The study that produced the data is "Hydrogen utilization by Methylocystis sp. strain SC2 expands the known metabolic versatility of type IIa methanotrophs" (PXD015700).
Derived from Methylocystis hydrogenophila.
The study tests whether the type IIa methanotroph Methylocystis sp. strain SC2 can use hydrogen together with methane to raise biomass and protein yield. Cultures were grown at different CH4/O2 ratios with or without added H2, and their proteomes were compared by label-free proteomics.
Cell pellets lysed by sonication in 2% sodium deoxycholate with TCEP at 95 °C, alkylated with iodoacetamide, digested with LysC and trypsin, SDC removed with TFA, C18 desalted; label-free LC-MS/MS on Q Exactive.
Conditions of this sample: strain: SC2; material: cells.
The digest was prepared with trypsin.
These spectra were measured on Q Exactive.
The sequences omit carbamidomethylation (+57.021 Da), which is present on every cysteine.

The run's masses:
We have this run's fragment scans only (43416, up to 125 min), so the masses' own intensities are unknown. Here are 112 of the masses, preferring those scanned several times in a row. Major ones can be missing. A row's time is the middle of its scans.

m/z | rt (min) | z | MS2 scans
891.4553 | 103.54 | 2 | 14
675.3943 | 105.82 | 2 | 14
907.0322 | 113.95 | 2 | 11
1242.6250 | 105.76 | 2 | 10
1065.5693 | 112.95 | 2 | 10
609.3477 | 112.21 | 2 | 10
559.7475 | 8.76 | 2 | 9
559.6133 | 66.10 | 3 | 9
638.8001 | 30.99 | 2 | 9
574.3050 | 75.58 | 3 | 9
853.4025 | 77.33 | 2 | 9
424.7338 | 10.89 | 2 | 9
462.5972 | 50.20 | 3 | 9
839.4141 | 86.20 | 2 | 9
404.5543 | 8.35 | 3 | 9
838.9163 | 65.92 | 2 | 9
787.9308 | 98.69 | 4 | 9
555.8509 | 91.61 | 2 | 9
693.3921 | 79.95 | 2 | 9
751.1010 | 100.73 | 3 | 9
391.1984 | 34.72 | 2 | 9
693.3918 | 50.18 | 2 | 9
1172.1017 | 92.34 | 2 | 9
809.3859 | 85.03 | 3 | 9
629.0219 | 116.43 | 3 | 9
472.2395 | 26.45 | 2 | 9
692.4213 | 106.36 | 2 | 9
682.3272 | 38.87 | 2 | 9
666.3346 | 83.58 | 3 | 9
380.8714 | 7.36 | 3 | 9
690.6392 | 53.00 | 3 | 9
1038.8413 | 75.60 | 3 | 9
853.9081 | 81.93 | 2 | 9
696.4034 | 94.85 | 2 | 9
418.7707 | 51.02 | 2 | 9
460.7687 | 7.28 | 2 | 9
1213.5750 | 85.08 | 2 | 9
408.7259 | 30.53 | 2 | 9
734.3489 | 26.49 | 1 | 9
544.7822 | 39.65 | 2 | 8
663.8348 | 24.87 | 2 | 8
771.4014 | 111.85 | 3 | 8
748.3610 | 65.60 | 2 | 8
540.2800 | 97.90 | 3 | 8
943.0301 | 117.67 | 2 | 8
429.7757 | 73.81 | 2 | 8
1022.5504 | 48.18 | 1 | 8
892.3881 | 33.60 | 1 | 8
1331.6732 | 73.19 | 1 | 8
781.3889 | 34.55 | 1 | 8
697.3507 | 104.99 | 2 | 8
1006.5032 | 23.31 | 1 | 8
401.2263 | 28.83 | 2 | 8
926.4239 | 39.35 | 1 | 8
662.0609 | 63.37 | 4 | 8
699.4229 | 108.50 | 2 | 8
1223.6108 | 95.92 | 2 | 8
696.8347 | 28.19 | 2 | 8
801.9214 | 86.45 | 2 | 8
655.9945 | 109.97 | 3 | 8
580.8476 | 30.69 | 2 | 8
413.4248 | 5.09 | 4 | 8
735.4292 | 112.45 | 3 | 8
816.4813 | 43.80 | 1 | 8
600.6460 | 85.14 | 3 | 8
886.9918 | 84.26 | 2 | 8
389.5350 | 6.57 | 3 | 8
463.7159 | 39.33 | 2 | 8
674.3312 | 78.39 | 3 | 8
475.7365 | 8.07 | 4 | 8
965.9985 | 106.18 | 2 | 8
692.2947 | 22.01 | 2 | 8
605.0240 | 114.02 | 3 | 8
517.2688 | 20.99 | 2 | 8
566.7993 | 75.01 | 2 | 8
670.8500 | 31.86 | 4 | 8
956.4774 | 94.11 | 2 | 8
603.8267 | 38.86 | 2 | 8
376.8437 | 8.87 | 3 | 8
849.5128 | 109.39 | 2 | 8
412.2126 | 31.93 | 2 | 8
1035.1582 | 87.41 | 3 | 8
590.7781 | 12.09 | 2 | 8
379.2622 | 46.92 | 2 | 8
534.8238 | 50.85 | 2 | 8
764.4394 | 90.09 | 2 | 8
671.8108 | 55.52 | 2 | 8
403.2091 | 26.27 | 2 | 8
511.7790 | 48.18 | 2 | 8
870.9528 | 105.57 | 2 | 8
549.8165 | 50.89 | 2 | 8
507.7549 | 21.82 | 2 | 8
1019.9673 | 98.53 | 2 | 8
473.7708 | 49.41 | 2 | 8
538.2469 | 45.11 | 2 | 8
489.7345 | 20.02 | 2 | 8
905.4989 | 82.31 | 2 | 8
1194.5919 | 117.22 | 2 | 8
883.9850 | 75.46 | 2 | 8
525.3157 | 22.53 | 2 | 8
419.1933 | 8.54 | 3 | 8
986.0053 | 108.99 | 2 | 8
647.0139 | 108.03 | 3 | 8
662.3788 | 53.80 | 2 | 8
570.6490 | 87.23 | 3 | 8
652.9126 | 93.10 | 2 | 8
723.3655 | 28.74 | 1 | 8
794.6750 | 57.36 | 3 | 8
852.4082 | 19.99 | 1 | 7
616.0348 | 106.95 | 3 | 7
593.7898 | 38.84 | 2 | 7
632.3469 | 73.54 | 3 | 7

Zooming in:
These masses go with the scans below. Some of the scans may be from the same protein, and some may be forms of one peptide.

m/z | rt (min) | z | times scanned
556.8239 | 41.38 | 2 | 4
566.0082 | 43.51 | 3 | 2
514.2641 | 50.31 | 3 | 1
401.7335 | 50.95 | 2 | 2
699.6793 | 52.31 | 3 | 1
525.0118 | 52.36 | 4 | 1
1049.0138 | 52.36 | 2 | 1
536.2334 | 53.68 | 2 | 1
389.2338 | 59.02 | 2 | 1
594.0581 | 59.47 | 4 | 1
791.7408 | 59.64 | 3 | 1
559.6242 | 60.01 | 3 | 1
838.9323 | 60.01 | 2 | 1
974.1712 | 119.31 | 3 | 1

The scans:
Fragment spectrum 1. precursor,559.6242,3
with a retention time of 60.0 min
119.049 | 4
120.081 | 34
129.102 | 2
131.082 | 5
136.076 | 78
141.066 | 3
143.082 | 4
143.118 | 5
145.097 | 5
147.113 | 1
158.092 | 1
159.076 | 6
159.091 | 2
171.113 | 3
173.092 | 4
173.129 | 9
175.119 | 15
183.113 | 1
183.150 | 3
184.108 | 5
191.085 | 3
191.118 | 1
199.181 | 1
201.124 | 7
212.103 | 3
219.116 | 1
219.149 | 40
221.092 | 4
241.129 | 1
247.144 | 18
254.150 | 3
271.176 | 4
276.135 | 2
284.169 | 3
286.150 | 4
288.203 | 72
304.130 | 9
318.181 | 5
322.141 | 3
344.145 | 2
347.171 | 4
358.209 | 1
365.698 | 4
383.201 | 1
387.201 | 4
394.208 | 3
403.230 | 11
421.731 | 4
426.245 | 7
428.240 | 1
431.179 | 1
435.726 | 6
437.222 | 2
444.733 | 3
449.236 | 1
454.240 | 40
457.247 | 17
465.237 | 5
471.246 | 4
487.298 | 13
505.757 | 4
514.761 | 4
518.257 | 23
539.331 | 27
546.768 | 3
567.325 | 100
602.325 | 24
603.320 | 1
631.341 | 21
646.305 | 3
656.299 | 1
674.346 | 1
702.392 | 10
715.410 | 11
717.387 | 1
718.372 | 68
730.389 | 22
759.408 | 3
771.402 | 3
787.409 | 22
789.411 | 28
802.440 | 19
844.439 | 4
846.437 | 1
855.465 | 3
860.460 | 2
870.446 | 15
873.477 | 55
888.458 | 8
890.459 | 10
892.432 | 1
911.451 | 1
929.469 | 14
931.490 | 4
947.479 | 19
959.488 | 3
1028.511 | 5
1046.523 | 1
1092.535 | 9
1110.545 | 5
Assignments:
175.119 y1 +R
288.203 y2 +I
403.230 y3 +D
518.257 y4 +D
631.341 y5 +L
718.372 y6 +S
789.411 y7 +A
890.459 y8 +T
947.479 y9 +G
1110.545 y10 +Y
286.150 b2 +RE
383.201 b3 +P
454.240 b4 +A
567.325 b5 +I
284.169 b5 2+
730.389 b6 +Y
365.698 b6 2+
787.409 b7 +G
394.208 b7 2+
888.458 b8 +T
444.733 b8 2+
959.488 b9 +A
1046.523 b10 +S
158.092 y1-NH3
271.176 y2-NH3
771.402 y7-H2O
929.469 y9-H2O
465.237 y9-H2O 2+
1092.535 y10-H2O
546.768 y10-H2O 2+
870.446 b8-H2O
435.726 b8-H2O 2+
471.246 b9-H2O 2+
1028.511 b10-H2O
514.761 b10-H2O 2+
426.245 a4
539.331 a5
702.392 a6
860.460 a8
131.082 internal GT-CO
141.066 internal GT-H2O
145.097 internal TA-CO
159.076 internal GT
173.092 internal TA
173.129 internal SL-CO
183.113 internal SL-H2O
201.124 internal SL
221.092 internal YG
304.130 internal YGT-H2O
322.141 internal YGT
344.145 internal LDD
431.179 internal SLDD
136.076 imm(Y)
Top candidate: REPAIYGTASLDDIR
Conf.: firm, 99%
Source protein: 3-dehydroquinate dehydratase (aroQ, A0A3G8M247, Methylocystis rosea)

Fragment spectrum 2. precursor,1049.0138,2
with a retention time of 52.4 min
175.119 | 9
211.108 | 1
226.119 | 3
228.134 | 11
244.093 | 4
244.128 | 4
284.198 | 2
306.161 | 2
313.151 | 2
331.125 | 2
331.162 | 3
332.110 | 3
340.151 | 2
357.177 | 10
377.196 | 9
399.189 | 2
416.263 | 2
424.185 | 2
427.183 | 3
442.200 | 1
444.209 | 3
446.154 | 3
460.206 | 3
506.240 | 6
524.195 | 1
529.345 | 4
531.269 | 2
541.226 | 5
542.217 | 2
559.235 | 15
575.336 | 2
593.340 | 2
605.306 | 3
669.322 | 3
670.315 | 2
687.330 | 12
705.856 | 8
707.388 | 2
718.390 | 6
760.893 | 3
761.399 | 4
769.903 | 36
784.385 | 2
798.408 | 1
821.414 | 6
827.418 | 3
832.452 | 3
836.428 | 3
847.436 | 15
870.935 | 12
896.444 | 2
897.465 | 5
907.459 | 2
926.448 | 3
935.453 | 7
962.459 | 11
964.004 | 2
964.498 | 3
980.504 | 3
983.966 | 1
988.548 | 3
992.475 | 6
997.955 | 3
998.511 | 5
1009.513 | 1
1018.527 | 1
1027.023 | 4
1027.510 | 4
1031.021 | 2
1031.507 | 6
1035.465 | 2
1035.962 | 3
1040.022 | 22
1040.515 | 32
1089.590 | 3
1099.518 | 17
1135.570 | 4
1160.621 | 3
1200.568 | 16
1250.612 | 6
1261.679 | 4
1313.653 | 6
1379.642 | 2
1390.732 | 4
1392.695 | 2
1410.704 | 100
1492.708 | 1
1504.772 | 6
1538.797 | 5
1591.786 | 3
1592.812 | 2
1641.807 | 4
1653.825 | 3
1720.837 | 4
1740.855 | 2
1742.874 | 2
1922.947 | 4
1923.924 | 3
Assignments:
175.119 y1 +R
306.161 y2 +M
377.196 y3 +A
506.240 y4 +E
605.306 y5 +V
718.390 y6 +L
847.436 y7 +E
962.459 y8 +D
1099.518 y9 +H
1200.568 y10 +T
1313.653 y11 +L
1410.704 y12 +P
705.856 y12 2+
1538.797 y13 +K
769.903 y13 2+
1653.825 y14 +D
827.418 y14 2+
1740.855 y15 +S
870.935 y15 2+
935.453 y16 2+ +E
992.475 y17 2+ +N
228.134 b2 +LN
357.177 b3 +E
444.209 b4 +S
559.235 b5 +D
687.330 b6 +K
784.385 b7 +P
897.465 b8 +L
998.511 b9 +T
1135.570 b10 +H
1250.612 b11 +D
1379.642 b12 +E
1591.786 b14 +LV
1720.837 b15 +E
896.444 b16 2+ +A
1392.695 y12-H2O
760.893 y13-H2O 2+
926.448 y16-H2O 2+
983.966 y17-NH3 2+
211.108 b2-NH3
340.151 b3-NH3
427.183 b4-NH3
541.226 b5-H2O
669.322 b6-H2O
980.504 b9-H2O
1040.022 precursor-H2O 2+
1040.515 precursor-NH3 2+
244.093 internal NE
244.128 internal DK
313.151 internal SDK-H2O
331.125 internal NES
331.162 internal SDK
332.110 internal ESD
446.154 internal NESD
460.206 internal ESDK
761.399 y13-H2O 2+ iso1
Top candidate: LNESDKPLTHDELVEAMR
Conf.: firm, 99%
Source protein: D-glycerate dehydrogenase (EHO51_13890, A0A3G8M9F1, Methylocystis rosea)

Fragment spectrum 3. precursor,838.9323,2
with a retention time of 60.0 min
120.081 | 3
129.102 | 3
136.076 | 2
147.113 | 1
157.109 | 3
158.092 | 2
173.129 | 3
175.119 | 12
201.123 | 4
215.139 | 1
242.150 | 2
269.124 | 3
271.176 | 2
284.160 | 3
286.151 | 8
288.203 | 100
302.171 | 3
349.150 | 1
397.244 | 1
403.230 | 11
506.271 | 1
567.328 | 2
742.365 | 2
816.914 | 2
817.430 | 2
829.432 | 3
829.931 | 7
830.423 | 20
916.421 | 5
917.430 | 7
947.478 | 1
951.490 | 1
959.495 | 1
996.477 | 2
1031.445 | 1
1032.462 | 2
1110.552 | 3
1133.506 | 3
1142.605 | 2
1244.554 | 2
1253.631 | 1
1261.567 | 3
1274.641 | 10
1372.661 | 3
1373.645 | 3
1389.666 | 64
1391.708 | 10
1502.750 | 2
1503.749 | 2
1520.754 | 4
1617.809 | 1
Same neutral mass as scan 1, in a different charge state and at about the same time. The peaks in common include that scan's b2, b5, b9, y1, y2, y3, y9 and y10.
Assignments:
175.119 y1 +R
288.203 y2 +I
403.230 y3 +D
947.478 y9
1110.552 y10 +Y
1391.708 y13 +PAI
1520.754 y14 +E
286.151 b2 +RE
567.328 b5 +PAI
959.495 b9
1274.641 b12 +SLD
1389.666 b13 +D
1502.750 b14 +I
157.109 y1-H2O
158.092 y1-NH3
271.176 y2-NH3
269.124 b2-NH3
829.931 precursor-H2O 2+
830.423 precursor-NH3 2+
173.129 internal SL-CO
201.123 internal SL
136.076 imm(Y)
1503.749 b14 iso1
Top candidate: REPAIYGTASLDDIR
Conf.: firm, 99%
Source protein: 3-dehydroquinate dehydratase (aroQ, A0A3G8M247, Methylocystis rosea)

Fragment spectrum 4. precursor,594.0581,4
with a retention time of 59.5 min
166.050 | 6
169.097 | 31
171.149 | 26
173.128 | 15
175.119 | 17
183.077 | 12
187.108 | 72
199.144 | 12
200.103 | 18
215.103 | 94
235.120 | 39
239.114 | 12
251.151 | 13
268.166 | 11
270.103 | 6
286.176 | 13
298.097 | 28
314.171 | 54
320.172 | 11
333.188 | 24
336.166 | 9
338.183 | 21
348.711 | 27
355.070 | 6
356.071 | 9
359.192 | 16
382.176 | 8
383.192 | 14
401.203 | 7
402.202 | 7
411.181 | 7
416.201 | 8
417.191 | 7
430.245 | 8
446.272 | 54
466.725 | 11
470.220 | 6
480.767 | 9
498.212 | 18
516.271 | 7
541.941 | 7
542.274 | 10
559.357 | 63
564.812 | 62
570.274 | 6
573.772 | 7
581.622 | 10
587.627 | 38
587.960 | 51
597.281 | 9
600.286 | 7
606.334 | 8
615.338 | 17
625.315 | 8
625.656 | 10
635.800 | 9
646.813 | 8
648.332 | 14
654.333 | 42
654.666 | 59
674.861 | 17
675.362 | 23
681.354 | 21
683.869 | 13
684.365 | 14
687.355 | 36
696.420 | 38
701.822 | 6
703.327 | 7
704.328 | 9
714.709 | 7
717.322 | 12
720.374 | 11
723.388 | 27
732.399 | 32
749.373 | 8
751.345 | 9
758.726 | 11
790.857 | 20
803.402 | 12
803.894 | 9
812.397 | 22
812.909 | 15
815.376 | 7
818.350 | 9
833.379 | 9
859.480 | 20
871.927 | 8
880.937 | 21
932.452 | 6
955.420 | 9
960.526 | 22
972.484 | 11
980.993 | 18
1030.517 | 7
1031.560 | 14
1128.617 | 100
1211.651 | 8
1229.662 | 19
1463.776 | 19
Assignments:
175.119 y1 +R
333.188 y3 +SA
446.272 y4 +L
559.357 y5 +L
696.420 y6 +H
348.711 y6 2+
859.480 y7 +Y
430.245 y7 2+
960.526 y8 +T
480.767 y8 2+
1031.560 y9 +A
1128.617 y10 +P
564.812 y10 2+
1229.662 y11 +T
615.338 y11 2+
683.869 y12 2+ +H
1463.776 y13 +P
732.399 y13 2+
541.941 y14 3+ +C
880.937 y15 2+ +H
587.627 y15 3+
625.315 y16 3+ +I
980.993 y17 2+ +S
654.333 y17 3+
687.355 y18 3+ +V
720.374 y19 3+ +V
758.726 y20 3+ +D
215.103 b2 +VD
314.171 b3 +V
1211.651 y11-H2O
606.334 y11-H2O 2+
674.861 y12-H2O 2+
723.388 y13-H2O 2+
803.402 y14-H2O 2+
803.894 y14-NH3 2+
871.927 y15-H2O 2+
972.484 y17-NH3 2+
187.108 a2
286.176 a3
169.097 internal PA
171.149 internal VV-CO
199.144 internal VV
235.120 internal PH
239.114 internal HT
251.151 internal IH
270.103 internal HC-CO
298.097 internal HC
320.172 internal SIH-H2O
336.166 internal PHT
338.183 internal SIH
401.203 internal DVVS
411.181 internal IHC
498.212 internal SIHC
542.274 y14 3+ iso1
587.960 y15 3+ iso1
625.656 y16 3+ iso1
654.666 y17 3+ iso1
675.362 y12-H2O 2+ iso1
684.365 y12 2+ iso1
Top candidate: VDVVSIHCPHTPATYHLLSAR
Conf.: firm, 99%
Source protein: D-glycerate dehydrogenase (EHO51_13890, A0A3G8M9F1, Methylocystis rosea)

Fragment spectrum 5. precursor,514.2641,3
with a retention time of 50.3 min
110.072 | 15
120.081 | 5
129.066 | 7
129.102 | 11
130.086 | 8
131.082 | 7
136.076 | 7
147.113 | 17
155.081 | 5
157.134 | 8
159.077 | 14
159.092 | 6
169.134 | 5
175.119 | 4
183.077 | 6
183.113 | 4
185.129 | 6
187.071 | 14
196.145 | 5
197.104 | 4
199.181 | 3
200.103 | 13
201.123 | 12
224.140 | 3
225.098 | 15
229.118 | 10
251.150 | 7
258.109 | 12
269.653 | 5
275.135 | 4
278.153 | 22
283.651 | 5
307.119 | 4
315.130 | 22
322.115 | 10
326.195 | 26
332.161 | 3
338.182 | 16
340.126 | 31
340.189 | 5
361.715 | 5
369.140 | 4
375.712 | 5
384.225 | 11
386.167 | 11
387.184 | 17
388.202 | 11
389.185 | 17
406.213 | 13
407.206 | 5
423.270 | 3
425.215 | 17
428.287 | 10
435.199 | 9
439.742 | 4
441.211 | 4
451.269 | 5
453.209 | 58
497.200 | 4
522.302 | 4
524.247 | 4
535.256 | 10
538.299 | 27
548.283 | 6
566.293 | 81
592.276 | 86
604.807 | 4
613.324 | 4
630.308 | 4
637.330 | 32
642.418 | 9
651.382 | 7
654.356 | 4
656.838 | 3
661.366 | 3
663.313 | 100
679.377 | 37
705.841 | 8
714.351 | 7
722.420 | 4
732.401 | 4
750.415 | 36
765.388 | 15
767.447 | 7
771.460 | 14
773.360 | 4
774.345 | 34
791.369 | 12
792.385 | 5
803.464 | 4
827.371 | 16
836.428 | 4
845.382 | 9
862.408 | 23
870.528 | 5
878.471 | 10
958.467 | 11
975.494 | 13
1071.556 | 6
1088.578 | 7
Assignments:
147.113 y1 +K
278.153 y2 +M
406.213 y3 +Q
535.256 y4 +E
592.276 y5 +G
663.313 y6 +A
332.161 y6 2+
791.369 y7 +Q
862.408 y8 +A
975.494 y9 +I
1088.578 y10 +L
613.324 y11 2+ +H
656.838 y12 2+ +S
714.351 y13 2+ +D
229.118 b2 +ID
453.209 b4 +SH
566.293 b5 +L
283.651 b5 2+
679.377 b6 +I
340.189 b6 2+
750.415 b7 +A
375.712 b7 2+
878.471 b8 +Q
439.742 b8 2+
129.102 y1-H2O
130.086 y1-NH3
388.202 y3-H2O
389.185 y3-NH3
773.360 y7-H2O
774.345 y7-NH3
387.184 y7-H2O 2+
845.382 y8-NH3
958.467 y9-NH3
1071.556 y10-NH3
604.807 y11-NH3 2+
705.841 y13-NH3 2+
435.199 b4-H2O
548.283 b5-H2O
661.366 b6-H2O
732.401 b7-H2O
201.123 a2
425.215 a4
538.299 a5
651.382 a6
722.420 a7
129.066 internal AG
157.134 internal IA-CO
159.077 internal GE-CO
185.129 internal IA
187.071 internal GE
197.104 internal SH-CO
200.103 internal AQ
225.098 internal SH
251.150 internal HL
258.109 internal EQ
315.130 internal GEQ
322.115 internal DSH-H2O
338.182 internal SHL
340.126 internal DSH
384.225 internal IAQA
386.167 internal QAGE
451.269 internal SHLI
110.072 imm(H)
Top candidate: IDSHLIAQAGEQMK
Conf.: firm, 99%
Source protein: D-glycerate dehydrogenase (EHO51_13890, A0A3G8M9F1, Methylocystis rosea)

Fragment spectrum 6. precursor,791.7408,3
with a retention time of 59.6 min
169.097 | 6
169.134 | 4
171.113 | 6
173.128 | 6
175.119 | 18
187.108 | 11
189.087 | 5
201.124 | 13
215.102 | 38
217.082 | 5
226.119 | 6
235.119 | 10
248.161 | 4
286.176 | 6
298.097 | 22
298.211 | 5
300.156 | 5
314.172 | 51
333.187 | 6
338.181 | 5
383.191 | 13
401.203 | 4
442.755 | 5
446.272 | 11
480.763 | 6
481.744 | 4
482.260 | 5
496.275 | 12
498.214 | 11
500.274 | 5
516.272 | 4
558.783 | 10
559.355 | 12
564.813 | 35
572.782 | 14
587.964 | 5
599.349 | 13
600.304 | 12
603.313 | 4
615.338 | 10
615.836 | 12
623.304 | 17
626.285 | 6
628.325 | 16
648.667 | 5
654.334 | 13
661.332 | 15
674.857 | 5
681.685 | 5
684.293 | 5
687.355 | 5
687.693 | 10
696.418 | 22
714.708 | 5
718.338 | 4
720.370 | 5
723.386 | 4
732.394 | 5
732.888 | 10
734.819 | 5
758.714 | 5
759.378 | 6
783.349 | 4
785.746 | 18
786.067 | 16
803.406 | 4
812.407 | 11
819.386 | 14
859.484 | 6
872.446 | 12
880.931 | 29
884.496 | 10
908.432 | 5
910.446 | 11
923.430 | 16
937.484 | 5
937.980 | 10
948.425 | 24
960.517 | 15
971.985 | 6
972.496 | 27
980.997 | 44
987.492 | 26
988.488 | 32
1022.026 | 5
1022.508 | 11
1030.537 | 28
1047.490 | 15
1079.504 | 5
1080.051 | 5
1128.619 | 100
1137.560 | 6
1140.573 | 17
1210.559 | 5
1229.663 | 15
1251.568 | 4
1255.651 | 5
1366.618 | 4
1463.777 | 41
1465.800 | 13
Same neutral mass as scan 4, in a different charge state and at about the same time. Recurring here: that scan's y10 2+, y11, y11 2+, y13, y13 2+, y15 2+, y17 2+ and y18 3+.
Assignments:
175.119 y1 +R
333.187 y3 +SA
446.272 y4 +L
559.355 y5 +L
696.418 y6 +H
859.484 y7 +Y
960.517 y8 +T
480.763 y8 2+
1128.619 y10 +PA
564.813 y10 2+
1229.663 y11 +T
615.338 y11 2+
1463.777 y13 +PH
732.394 y13 2+
812.407 y14 2+ +C
880.931 y15 2+ +H
937.484 y16 2+ +I
980.997 y17 2+ +S
1030.537 y18 2+ +V
687.355 y18 3+
1080.051 y19 2+ +V
1137.560 y20 2+ +D
215.102 b2 +VD
314.172 b3 +V
500.274 b5 +VS
910.446 b8 +IHC
572.782 b10 2+ +PH
623.304 b11 2+ +T
674.857 y12-H2O 2+
723.386 y13-H2O 2+
803.406 y14-H2O 2+
971.985 y17-H2O 2+
972.496 y17-NH3 2+
1022.026 y18-NH3 2+
482.260 b5-H2O
187.108 a2
286.176 a3
785.746 precursor-H2O 3+
786.067 precursor-NH3 3+
169.097 internal PA
173.128 internal SI-CO
201.124 internal SI
235.119 internal PH
298.097 internal HC
338.181 internal SIH
401.203 internal DVVS
498.214 internal SIHC
615.836 y11 2+ iso1
687.693 y18 3+ iso1
937.980 y16 2+ iso1
Top candidate: VDVVSIHCPHTPATYHLLSAR
Conf.: firm, 99%
Source protein: D-glycerate dehydrogenase (EHO51_13890, A0A3G8M9F1, Methylocystis rosea)

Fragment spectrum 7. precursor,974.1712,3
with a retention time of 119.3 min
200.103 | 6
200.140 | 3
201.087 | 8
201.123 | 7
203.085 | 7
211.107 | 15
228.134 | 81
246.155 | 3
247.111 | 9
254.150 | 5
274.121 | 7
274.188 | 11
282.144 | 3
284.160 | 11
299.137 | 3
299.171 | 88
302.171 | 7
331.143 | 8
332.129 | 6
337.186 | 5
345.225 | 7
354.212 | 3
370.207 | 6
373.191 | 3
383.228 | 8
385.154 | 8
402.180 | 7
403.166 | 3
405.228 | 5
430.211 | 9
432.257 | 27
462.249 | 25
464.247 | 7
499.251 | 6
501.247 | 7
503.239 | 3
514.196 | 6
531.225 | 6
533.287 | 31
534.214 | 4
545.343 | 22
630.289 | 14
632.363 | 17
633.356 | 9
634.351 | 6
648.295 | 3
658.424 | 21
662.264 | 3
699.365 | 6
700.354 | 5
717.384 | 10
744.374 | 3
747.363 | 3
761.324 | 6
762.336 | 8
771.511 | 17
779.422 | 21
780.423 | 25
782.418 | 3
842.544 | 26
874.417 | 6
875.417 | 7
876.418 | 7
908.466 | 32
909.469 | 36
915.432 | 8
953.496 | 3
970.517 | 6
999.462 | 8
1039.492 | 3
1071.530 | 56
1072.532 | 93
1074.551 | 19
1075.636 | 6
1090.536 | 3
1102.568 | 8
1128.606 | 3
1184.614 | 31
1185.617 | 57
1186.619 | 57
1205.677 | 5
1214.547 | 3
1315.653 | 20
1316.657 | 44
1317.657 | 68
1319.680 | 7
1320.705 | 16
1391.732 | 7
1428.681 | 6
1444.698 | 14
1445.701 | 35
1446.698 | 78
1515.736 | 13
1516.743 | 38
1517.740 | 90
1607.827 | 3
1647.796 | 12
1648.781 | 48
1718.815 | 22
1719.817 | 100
Assignments:
246.155 y2 +AR
345.225 y3 +V
432.257 y4 +S
545.343 y5 +L
658.424 y6 +I
771.511 y7 +L
842.544 y8 +A
1205.677 y11 +MTM
1320.705 y12 +D
1391.732 y13 +A
1607.827 y15 +DT
1102.568 y21 2+
201.123 b2 +SI
302.171 b3 +T
717.384 b7
970.517 b10 +PGV
1719.817 y16-NH3
284.160 b3-H2O
383.228 b4-H2O
699.365 b7-H2O
700.354 b7-NH3
953.496 b10-NH3
Top candidate: SITVTNTPGVLTEDTADMTMALILSVAR
Conf.: firm, 99%
Source protein: D-glycerate dehydrogenase (EHO51_13890, A0A3G8M9F1, Methylocystis rosea)

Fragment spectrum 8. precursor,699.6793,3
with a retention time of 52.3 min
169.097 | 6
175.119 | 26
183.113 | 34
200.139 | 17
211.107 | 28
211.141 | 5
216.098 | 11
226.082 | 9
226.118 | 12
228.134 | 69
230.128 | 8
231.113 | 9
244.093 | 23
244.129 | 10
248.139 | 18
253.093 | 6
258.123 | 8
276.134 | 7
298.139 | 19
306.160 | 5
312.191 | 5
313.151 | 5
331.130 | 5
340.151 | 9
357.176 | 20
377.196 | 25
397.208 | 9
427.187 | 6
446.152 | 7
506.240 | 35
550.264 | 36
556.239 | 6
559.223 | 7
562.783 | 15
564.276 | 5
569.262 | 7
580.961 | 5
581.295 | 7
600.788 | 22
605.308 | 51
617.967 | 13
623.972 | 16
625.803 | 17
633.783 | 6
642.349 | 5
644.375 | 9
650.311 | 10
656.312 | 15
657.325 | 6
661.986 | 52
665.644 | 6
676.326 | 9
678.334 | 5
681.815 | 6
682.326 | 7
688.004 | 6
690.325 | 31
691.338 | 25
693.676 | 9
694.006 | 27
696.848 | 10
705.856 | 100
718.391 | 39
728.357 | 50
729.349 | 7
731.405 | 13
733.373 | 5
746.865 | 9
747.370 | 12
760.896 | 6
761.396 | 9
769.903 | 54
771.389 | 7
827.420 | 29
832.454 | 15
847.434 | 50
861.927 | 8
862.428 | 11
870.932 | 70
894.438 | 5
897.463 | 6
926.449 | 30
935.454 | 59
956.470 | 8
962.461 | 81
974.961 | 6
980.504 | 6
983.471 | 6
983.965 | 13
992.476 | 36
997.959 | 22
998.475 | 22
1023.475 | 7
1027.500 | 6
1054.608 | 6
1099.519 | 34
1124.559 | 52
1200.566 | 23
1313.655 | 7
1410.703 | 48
Same neutral mass as scan 2, at another charge and at about the same time. The peaks in common include scan 2's y11, y12, y12 2+, y13 2+, y14 2+, y15 2+, y16 2+ and y17 2+.
Assignments:
175.119 y1 +R
306.160 y2 +M
377.196 y3 +A
506.240 y4 +E
605.308 y5 +V
718.391 y6 +L
847.434 y7 +E
962.461 y8 +D
1099.519 y9 +H
550.264 y9 2+
1200.566 y10 +T
600.788 y10 2+
1313.655 y11 +L
657.325 y11 2+
1410.703 y12 +P
705.856 y12 2+
769.903 y13 2+ +K
827.420 y14 2+ +D
870.932 y15 2+ +S
580.961 y15 3+
935.454 y16 2+ +E
623.972 y16 3+
992.476 y17 2+ +N
661.986 y17 3+
228.134 b2 +LN
357.176 b3 +E
897.463 b8
625.803 b11 2+ +THD
690.325 b12 2+ +E
746.865 b13 2+ +L
696.848 y12-H2O 2+
760.896 y13-H2O 2+
761.396 y13-NH3 2+
861.927 y15-H2O 2+
926.449 y16-H2O 2+
983.471 y17-H2O 2+
983.965 y17-NH3 2+
211.107 b2-NH3
340.151 b3-NH3
980.504 b9-H2O
681.815 b12-NH3 2+
200.139 a2
693.676 precursor-H2O 3+
694.006 precursor-NH3 3+
216.098 internal NE-CO
226.082 internal NE-H2O
244.093 internal NE
244.129 internal DK
253.093 internal HD
312.191 internal PLT
446.152 internal NESD
564.276 internal PLTHD
581.295 y15 3+ iso1
747.370 b13 2+ iso1
862.428 y15-H2O 2+ iso1
Top candidate: LNESDKPLTHDELVEAMR
Conf.: firm, 99%
Source protein: D-glycerate dehydrogenase (EHO51_13890, A0A3G8M9F1, Methylocystis rosea)
Likely co-fragmented peptide: QFPAEVPETPER, charge 2, m/z 700.34; its peaks: b2 276.134, y6 728.357, y8 956.470, y9 1027.500, y10 1124.559

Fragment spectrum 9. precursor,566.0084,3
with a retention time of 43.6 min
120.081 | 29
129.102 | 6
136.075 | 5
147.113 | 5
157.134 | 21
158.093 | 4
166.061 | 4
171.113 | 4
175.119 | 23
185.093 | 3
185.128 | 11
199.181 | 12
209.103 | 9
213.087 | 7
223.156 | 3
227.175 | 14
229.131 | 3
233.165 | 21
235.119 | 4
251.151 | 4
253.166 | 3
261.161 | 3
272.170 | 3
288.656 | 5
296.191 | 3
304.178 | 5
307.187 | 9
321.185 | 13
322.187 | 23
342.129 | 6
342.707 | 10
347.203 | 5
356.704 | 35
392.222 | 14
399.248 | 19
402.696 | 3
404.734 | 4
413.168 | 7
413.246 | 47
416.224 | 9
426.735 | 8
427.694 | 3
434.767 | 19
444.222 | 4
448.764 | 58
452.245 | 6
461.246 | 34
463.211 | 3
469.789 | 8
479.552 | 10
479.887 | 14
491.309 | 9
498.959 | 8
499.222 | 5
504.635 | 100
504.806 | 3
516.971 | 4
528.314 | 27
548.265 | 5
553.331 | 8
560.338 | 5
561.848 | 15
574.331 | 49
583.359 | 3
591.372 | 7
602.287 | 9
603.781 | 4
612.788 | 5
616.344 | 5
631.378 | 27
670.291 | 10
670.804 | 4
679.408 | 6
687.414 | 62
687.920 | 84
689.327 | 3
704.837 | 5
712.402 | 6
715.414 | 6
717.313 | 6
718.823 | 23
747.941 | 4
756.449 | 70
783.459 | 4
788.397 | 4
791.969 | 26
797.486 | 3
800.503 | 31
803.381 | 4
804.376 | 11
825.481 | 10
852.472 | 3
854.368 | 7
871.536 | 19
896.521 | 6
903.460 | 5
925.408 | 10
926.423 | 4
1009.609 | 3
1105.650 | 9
Assignments:
175.119 y1 +R
347.203 y3 +TA
461.246 y4 +N
574.331 y5 +I
687.414 y6 +L
800.503 y7 +I
871.536 y8 +A
504.806 y9 2+ +H
1105.650 y10 +P
553.331 y10 2+
631.378 y11 2+ +R
687.920 y12 2+ +L
756.449 y13 2+ +H
504.635 y13 3+
791.969 y14 2+ +A
528.314 y14 3+
185.128 b2 +LA
322.187 b3 +H
591.372 b5 +LR
296.191 b5 2+
825.481 b7 +PH
413.246 b7 2+
896.521 b8 +A
448.764 b8 2+
1009.609 b9 +I
561.848 b10 2+ +L
158.093 y1-NH3
229.131 y2-NH3
444.222 y4-NH3
679.408 y12-NH3 2+
747.941 y13-NH3 2+
304.178 b3-H2O
404.734 b7-NH3 2+
157.134 a2
797.486 a7
560.338 precursor-NH3 3+
199.181 internal IL-CO
209.103 internal AH
223.156 internal HL-CO
227.175 internal IL
235.119 internal PH
251.151 internal HL
Top candidate: LAHLRPHAILINTAR
Conf.: firm, 99%
Source protein: D-glycerate dehydrogenase (EHO51_13890, A0A3G8M9F1, Methylocystis rosea)

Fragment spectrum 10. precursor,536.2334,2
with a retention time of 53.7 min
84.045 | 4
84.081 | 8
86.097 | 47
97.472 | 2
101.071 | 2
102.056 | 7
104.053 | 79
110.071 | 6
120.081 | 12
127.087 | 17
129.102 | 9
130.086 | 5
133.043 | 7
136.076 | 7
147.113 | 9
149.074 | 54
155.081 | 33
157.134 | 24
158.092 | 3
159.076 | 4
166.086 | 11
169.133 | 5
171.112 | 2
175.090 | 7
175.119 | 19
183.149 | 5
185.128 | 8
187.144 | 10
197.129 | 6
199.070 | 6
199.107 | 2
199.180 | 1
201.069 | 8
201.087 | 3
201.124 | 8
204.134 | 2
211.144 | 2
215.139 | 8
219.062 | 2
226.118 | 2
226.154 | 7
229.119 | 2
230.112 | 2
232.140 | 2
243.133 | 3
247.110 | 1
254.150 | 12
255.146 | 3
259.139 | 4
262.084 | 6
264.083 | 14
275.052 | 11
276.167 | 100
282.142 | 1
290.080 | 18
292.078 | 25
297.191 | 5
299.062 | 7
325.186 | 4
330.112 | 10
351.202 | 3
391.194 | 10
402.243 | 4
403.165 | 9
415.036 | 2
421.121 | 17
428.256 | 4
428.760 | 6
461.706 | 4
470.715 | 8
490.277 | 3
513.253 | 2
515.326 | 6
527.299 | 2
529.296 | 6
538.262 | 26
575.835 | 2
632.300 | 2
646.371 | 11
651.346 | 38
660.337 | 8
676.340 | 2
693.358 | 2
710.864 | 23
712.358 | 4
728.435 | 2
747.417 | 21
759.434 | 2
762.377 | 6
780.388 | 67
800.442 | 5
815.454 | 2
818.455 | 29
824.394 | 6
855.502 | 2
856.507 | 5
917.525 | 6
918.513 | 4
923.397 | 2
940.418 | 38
Assignments:
175.119 y1 +R
276.167 y2 +T
391.194 y3 +D
538.262 y4 +F
651.346 y5 +L
780.388 y6 +E
940.418 y7 +C
470.715 y7 2+
292.078 b2 +MC
421.121 b3 +E
158.092 y1-NH3
259.139 y2-NH3
762.377 y6-H2O
923.397 y7-NH3
461.706 y7-H2O 2+
264.083 a2
215.139 internal EL-CO
243.133 internal EL
262.084 internal CE-CO
290.080 internal CE
403.165 internal CEL
84.045 imm(E-H2O)
86.097 imm(L/I)
102.056 imm(E)
104.053 imm(M)
120.081 imm(F)
133.043 imm(C(cam))
Top candidate: MCELFDTR
Conf.: firm, 99%
Source protein: D-glycerate dehydrogenase (EHO51_13890, A0A3G8M9F1, Methylocystis rosea)
Likely co-fragmented peptide: GPVATMLVQR, charge 2, m/z 536.30; its peaks: b2 155.081, b3 254.150, b4 325.186, y3 402.243, y5 646.371, y6 747.417, y7 818.455, y8 917.525

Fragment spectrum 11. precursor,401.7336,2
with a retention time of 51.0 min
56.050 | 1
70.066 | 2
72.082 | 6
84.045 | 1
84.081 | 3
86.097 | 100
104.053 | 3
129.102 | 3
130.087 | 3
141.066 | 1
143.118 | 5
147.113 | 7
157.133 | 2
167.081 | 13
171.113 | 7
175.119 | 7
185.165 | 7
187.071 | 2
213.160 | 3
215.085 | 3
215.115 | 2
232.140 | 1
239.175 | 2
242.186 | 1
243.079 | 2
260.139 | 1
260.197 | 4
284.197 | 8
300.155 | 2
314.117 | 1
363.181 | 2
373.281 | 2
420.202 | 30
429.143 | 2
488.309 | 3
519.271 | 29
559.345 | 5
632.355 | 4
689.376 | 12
Assignments:
175.119 y1 +R
232.140 y2 +G
363.181 y3 +M
420.202 y4 +G
519.271 y5 +V
260.139 y5 2+
632.355 y6 +I
689.376 y7 +G
171.113 b2 +LG
284.197 b3 +I
215.115 y2-NH3
143.118 a2
185.165 internal IV-CO
213.160 internal IV
72.082 imm(V)
86.097 imm(L/I)
104.053 imm(M)
Top candidate: LGIVGMGR
Conf.: firm, 99%
Source protein: D-glycerate dehydrogenase (EHO51_13890, A0A3G8M9F1, Methylocystis rosea)

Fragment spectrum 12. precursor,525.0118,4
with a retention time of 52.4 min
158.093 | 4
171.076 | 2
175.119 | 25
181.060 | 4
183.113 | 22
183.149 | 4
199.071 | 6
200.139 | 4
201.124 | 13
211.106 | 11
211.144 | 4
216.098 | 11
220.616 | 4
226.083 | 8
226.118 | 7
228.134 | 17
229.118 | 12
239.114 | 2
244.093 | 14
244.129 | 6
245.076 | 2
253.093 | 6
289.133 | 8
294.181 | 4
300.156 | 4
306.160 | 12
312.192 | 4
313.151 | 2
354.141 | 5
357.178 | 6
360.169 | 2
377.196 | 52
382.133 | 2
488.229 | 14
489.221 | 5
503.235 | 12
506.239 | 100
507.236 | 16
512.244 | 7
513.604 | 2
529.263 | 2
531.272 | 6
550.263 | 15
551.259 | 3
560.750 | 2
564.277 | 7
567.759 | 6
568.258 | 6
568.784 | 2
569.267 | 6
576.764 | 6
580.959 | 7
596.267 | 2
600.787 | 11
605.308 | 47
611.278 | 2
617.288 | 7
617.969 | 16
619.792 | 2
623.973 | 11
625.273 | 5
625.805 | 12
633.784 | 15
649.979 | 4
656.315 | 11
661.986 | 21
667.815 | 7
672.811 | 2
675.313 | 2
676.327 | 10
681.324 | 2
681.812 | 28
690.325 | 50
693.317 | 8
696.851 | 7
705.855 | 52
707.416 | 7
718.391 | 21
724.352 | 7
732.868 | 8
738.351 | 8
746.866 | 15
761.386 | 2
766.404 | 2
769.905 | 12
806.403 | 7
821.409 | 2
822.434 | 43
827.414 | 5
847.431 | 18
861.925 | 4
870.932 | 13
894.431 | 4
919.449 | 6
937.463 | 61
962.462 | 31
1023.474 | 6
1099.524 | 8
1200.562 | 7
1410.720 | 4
Same neutral mass as scan 8, in a different charge state and at about the same time. Recurring here: that scan's y10 2+, y12 2+, y13 2+, y14 2+, y15 2+, y15 3+, y16 3+ and y17 3+.
Assignments:
175.119 y1 +R
306.160 y2 +M
377.196 y3 +A
506.239 y4 +E
605.308 y5 +V
718.391 y6 +L
847.431 y7 +E
962.462 y8 +D
1099.524 y9 +H
550.263 y9 2+
1200.562 y10 +T
600.787 y10 2+
705.855 y12 2+ +PL
769.905 y13 2+ +K
513.604 y13 3+
827.414 y14 2+ +D
870.932 y15 2+ +S
580.959 y15 3+
623.973 y16 3+ +E
661.986 y17 3+ +N
228.134 b2 +LN
357.178 b3 +E
625.805 b11 2+
690.325 b12 2+ +E
746.866 b13 2+ +L
531.272 b14 3+ +V
158.093 y1-NH3
289.133 y2-NH3
360.169 y3-NH3
488.229 y4-H2O
696.851 y12-H2O 2+
761.386 y13-NH3 2+
861.925 y15-H2O 2+
211.106 b2-NH3
617.288 b11-NH3 2+
681.324 b12-H2O 2+
681.812 b12-NH3 2+
738.351 b13-NH3 2+
200.139 a2
183.149 internal PL-CO
201.124 internal VE-CO
211.144 internal PL
216.098 internal NE-CO
226.083 internal NE-H2O
229.118 internal VE
239.114 internal TH
244.093 internal NE
244.129 internal DK
245.076 internal DE
253.093 internal HD
294.181 internal PLT-H2O
300.156 internal VEA
312.192 internal PLT
354.141 internal THD
382.133 internal HDE
564.277 internal PLTHD
693.317 internal PLTHDE
Top candidate: LNESDKPLTHDELVEAMR
Conf.: firm, 99%
Source protein: D-glycerate dehydrogenase (EHO51_13890, A0A3G8M9F1, Methylocystis rosea)

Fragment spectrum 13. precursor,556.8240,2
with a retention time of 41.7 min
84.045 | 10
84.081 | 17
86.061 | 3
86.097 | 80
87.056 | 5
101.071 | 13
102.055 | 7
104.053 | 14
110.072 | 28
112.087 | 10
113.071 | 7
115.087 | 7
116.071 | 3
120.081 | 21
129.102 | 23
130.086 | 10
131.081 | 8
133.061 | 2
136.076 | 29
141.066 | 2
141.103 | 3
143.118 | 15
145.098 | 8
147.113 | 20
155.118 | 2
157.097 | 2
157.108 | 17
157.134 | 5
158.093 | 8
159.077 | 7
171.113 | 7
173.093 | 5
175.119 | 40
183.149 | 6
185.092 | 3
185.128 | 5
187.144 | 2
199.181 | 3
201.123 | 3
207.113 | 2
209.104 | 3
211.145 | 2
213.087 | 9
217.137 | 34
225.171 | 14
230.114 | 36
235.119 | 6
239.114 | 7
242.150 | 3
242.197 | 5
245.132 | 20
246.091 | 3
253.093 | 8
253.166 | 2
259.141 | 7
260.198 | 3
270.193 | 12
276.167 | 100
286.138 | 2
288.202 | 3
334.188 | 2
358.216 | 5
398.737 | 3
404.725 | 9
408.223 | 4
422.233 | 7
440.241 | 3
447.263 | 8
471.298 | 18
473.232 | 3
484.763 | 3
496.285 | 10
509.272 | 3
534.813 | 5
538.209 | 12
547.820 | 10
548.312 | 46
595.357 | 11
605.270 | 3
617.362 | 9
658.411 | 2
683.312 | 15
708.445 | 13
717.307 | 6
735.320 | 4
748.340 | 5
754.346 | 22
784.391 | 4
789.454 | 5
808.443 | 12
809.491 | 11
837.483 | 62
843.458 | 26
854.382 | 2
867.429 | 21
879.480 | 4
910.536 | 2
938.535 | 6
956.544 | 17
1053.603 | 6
Assignments:
175.119 y1 +R
276.167 y2 +T
617.362 y5 +VIE
843.458 y7 +PE
422.233 y7 2+
956.544 y8 +L
270.193 b2 +RL
496.285 b4 +PE
595.357 b5 +V
708.445 b6 +I
837.483 b7 +E
938.535 b8 +T
157.108 y1-H2O
158.093 y1-NH3
259.141 y2-NH3
253.166 b2-NH3
242.197 a2
809.491 a7
910.536 a8
547.820 precursor-H2O 2+
548.312 precursor-NH3 2+
183.149 internal LP-CO
211.145 internal LP
84.045 imm(E-H2O)
86.097 imm(L/I)
102.055 imm(E)
112.087 imm(R-NH3)
Top candidate: RLPEVIETR
Conf.: firm, 99%
Source protein: D-glycerate dehydrogenase (EHO51_13890, A0A3G8M9F1, Methylocystis rosea)

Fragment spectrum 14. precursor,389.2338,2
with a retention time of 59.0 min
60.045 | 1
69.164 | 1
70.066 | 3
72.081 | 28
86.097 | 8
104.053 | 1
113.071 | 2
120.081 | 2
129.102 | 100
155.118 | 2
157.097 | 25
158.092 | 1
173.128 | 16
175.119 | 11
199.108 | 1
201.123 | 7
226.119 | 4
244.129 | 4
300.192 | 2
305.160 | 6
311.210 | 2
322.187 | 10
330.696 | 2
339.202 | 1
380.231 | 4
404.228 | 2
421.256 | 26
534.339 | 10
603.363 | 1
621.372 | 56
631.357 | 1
Assignments:
175.119 y1 +R
322.187 y2 +F
421.256 y3 +V
534.339 y4 +L
621.372 y5 +S
157.097 b2 +GV
244.129 b3 +S
158.092 y1-NH3
305.160 y2-NH3
404.228 y3-NH3
603.363 y5-H2O
226.119 b3-H2O
339.202 b4-H2O
129.102 a2
380.231 precursor-H2O 2+
173.128 internal SL-CO
201.123 internal SL
300.192 internal VSL
60.045 imm(S)
72.081 imm(V)
86.097 imm(L/I)
120.081 imm(F)
Top candidate: GVSLVFR
Conf.: firm, 99%
Source protein: 3-dehydroquinate dehydratase (aroQ, A0A3G8M247, Methylocystis rosea)

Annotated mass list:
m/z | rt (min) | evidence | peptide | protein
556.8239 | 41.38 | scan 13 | RLPEVIETR | D-glycerate dehydrogenase (A0A3G8M9F1)
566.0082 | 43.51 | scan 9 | LAHLRPHAILINTAR | D-glycerate dehydrogenase (A0A3G8M9F1)
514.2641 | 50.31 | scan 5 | IDSHLIAQAGEQMK | D-glycerate dehydrogenase (A0A3G8M9F1)
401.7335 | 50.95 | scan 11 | LGIVGMGR | D-glycerate dehydrogenase (A0A3G8M9F1)
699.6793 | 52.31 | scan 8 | LNESDKPLTHDELVEAMR | D-glycerate dehydrogenase (A0A3G8M9F1)
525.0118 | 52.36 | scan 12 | LNESDKPLTHDELVEAMR | D-glycerate dehydrogenase (A0A3G8M9F1)
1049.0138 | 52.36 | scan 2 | LNESDKPLTHDELVEAMR | D-glycerate dehydrogenase (A0A3G8M9F1)
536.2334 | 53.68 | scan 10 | MCELFDTR | D-glycerate dehydrogenase (A0A3G8M9F1)
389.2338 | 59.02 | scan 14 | GVSLVFR | aroQ
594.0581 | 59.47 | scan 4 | VDVVSIHCPHTPATYHLLSAR | D-glycerate dehydrogenase (A0A3G8M9F1)
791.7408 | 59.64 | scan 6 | VDVVSIHCPHTPATYHLLSAR | D-glycerate dehydrogenase (A0A3G8M9F1)
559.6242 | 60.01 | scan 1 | REPAIYGTASLDDIR | aroQ
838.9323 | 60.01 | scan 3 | REPAIYGTASLDDIR | aroQ
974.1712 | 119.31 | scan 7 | SITVTNTPGVLTEDTADMTMALILSVAR | D-glycerate dehydrogenase (A0A3G8M9F1)

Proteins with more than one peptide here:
- Scans 1, 3 and 14: 2 peptides of 3-dehydroquinate dehydratase (aroQ, A0A3G8M247, Methylocystis rosea). These scans cover residues 18-32 and 43-49 of its 147 residues.
- Scans 2, 4, 5, 6, 7, 8, 9, 10, 11, 12 and 13: 8 peptides of D-glycerate dehydrogenase (EHO51_13890, A0A3G8M9F1, Methylocystis rosea). These scans cover residues 13-47, 60-73, 94-121, 153-160, 207-227 and 229-243 of its 331 residues.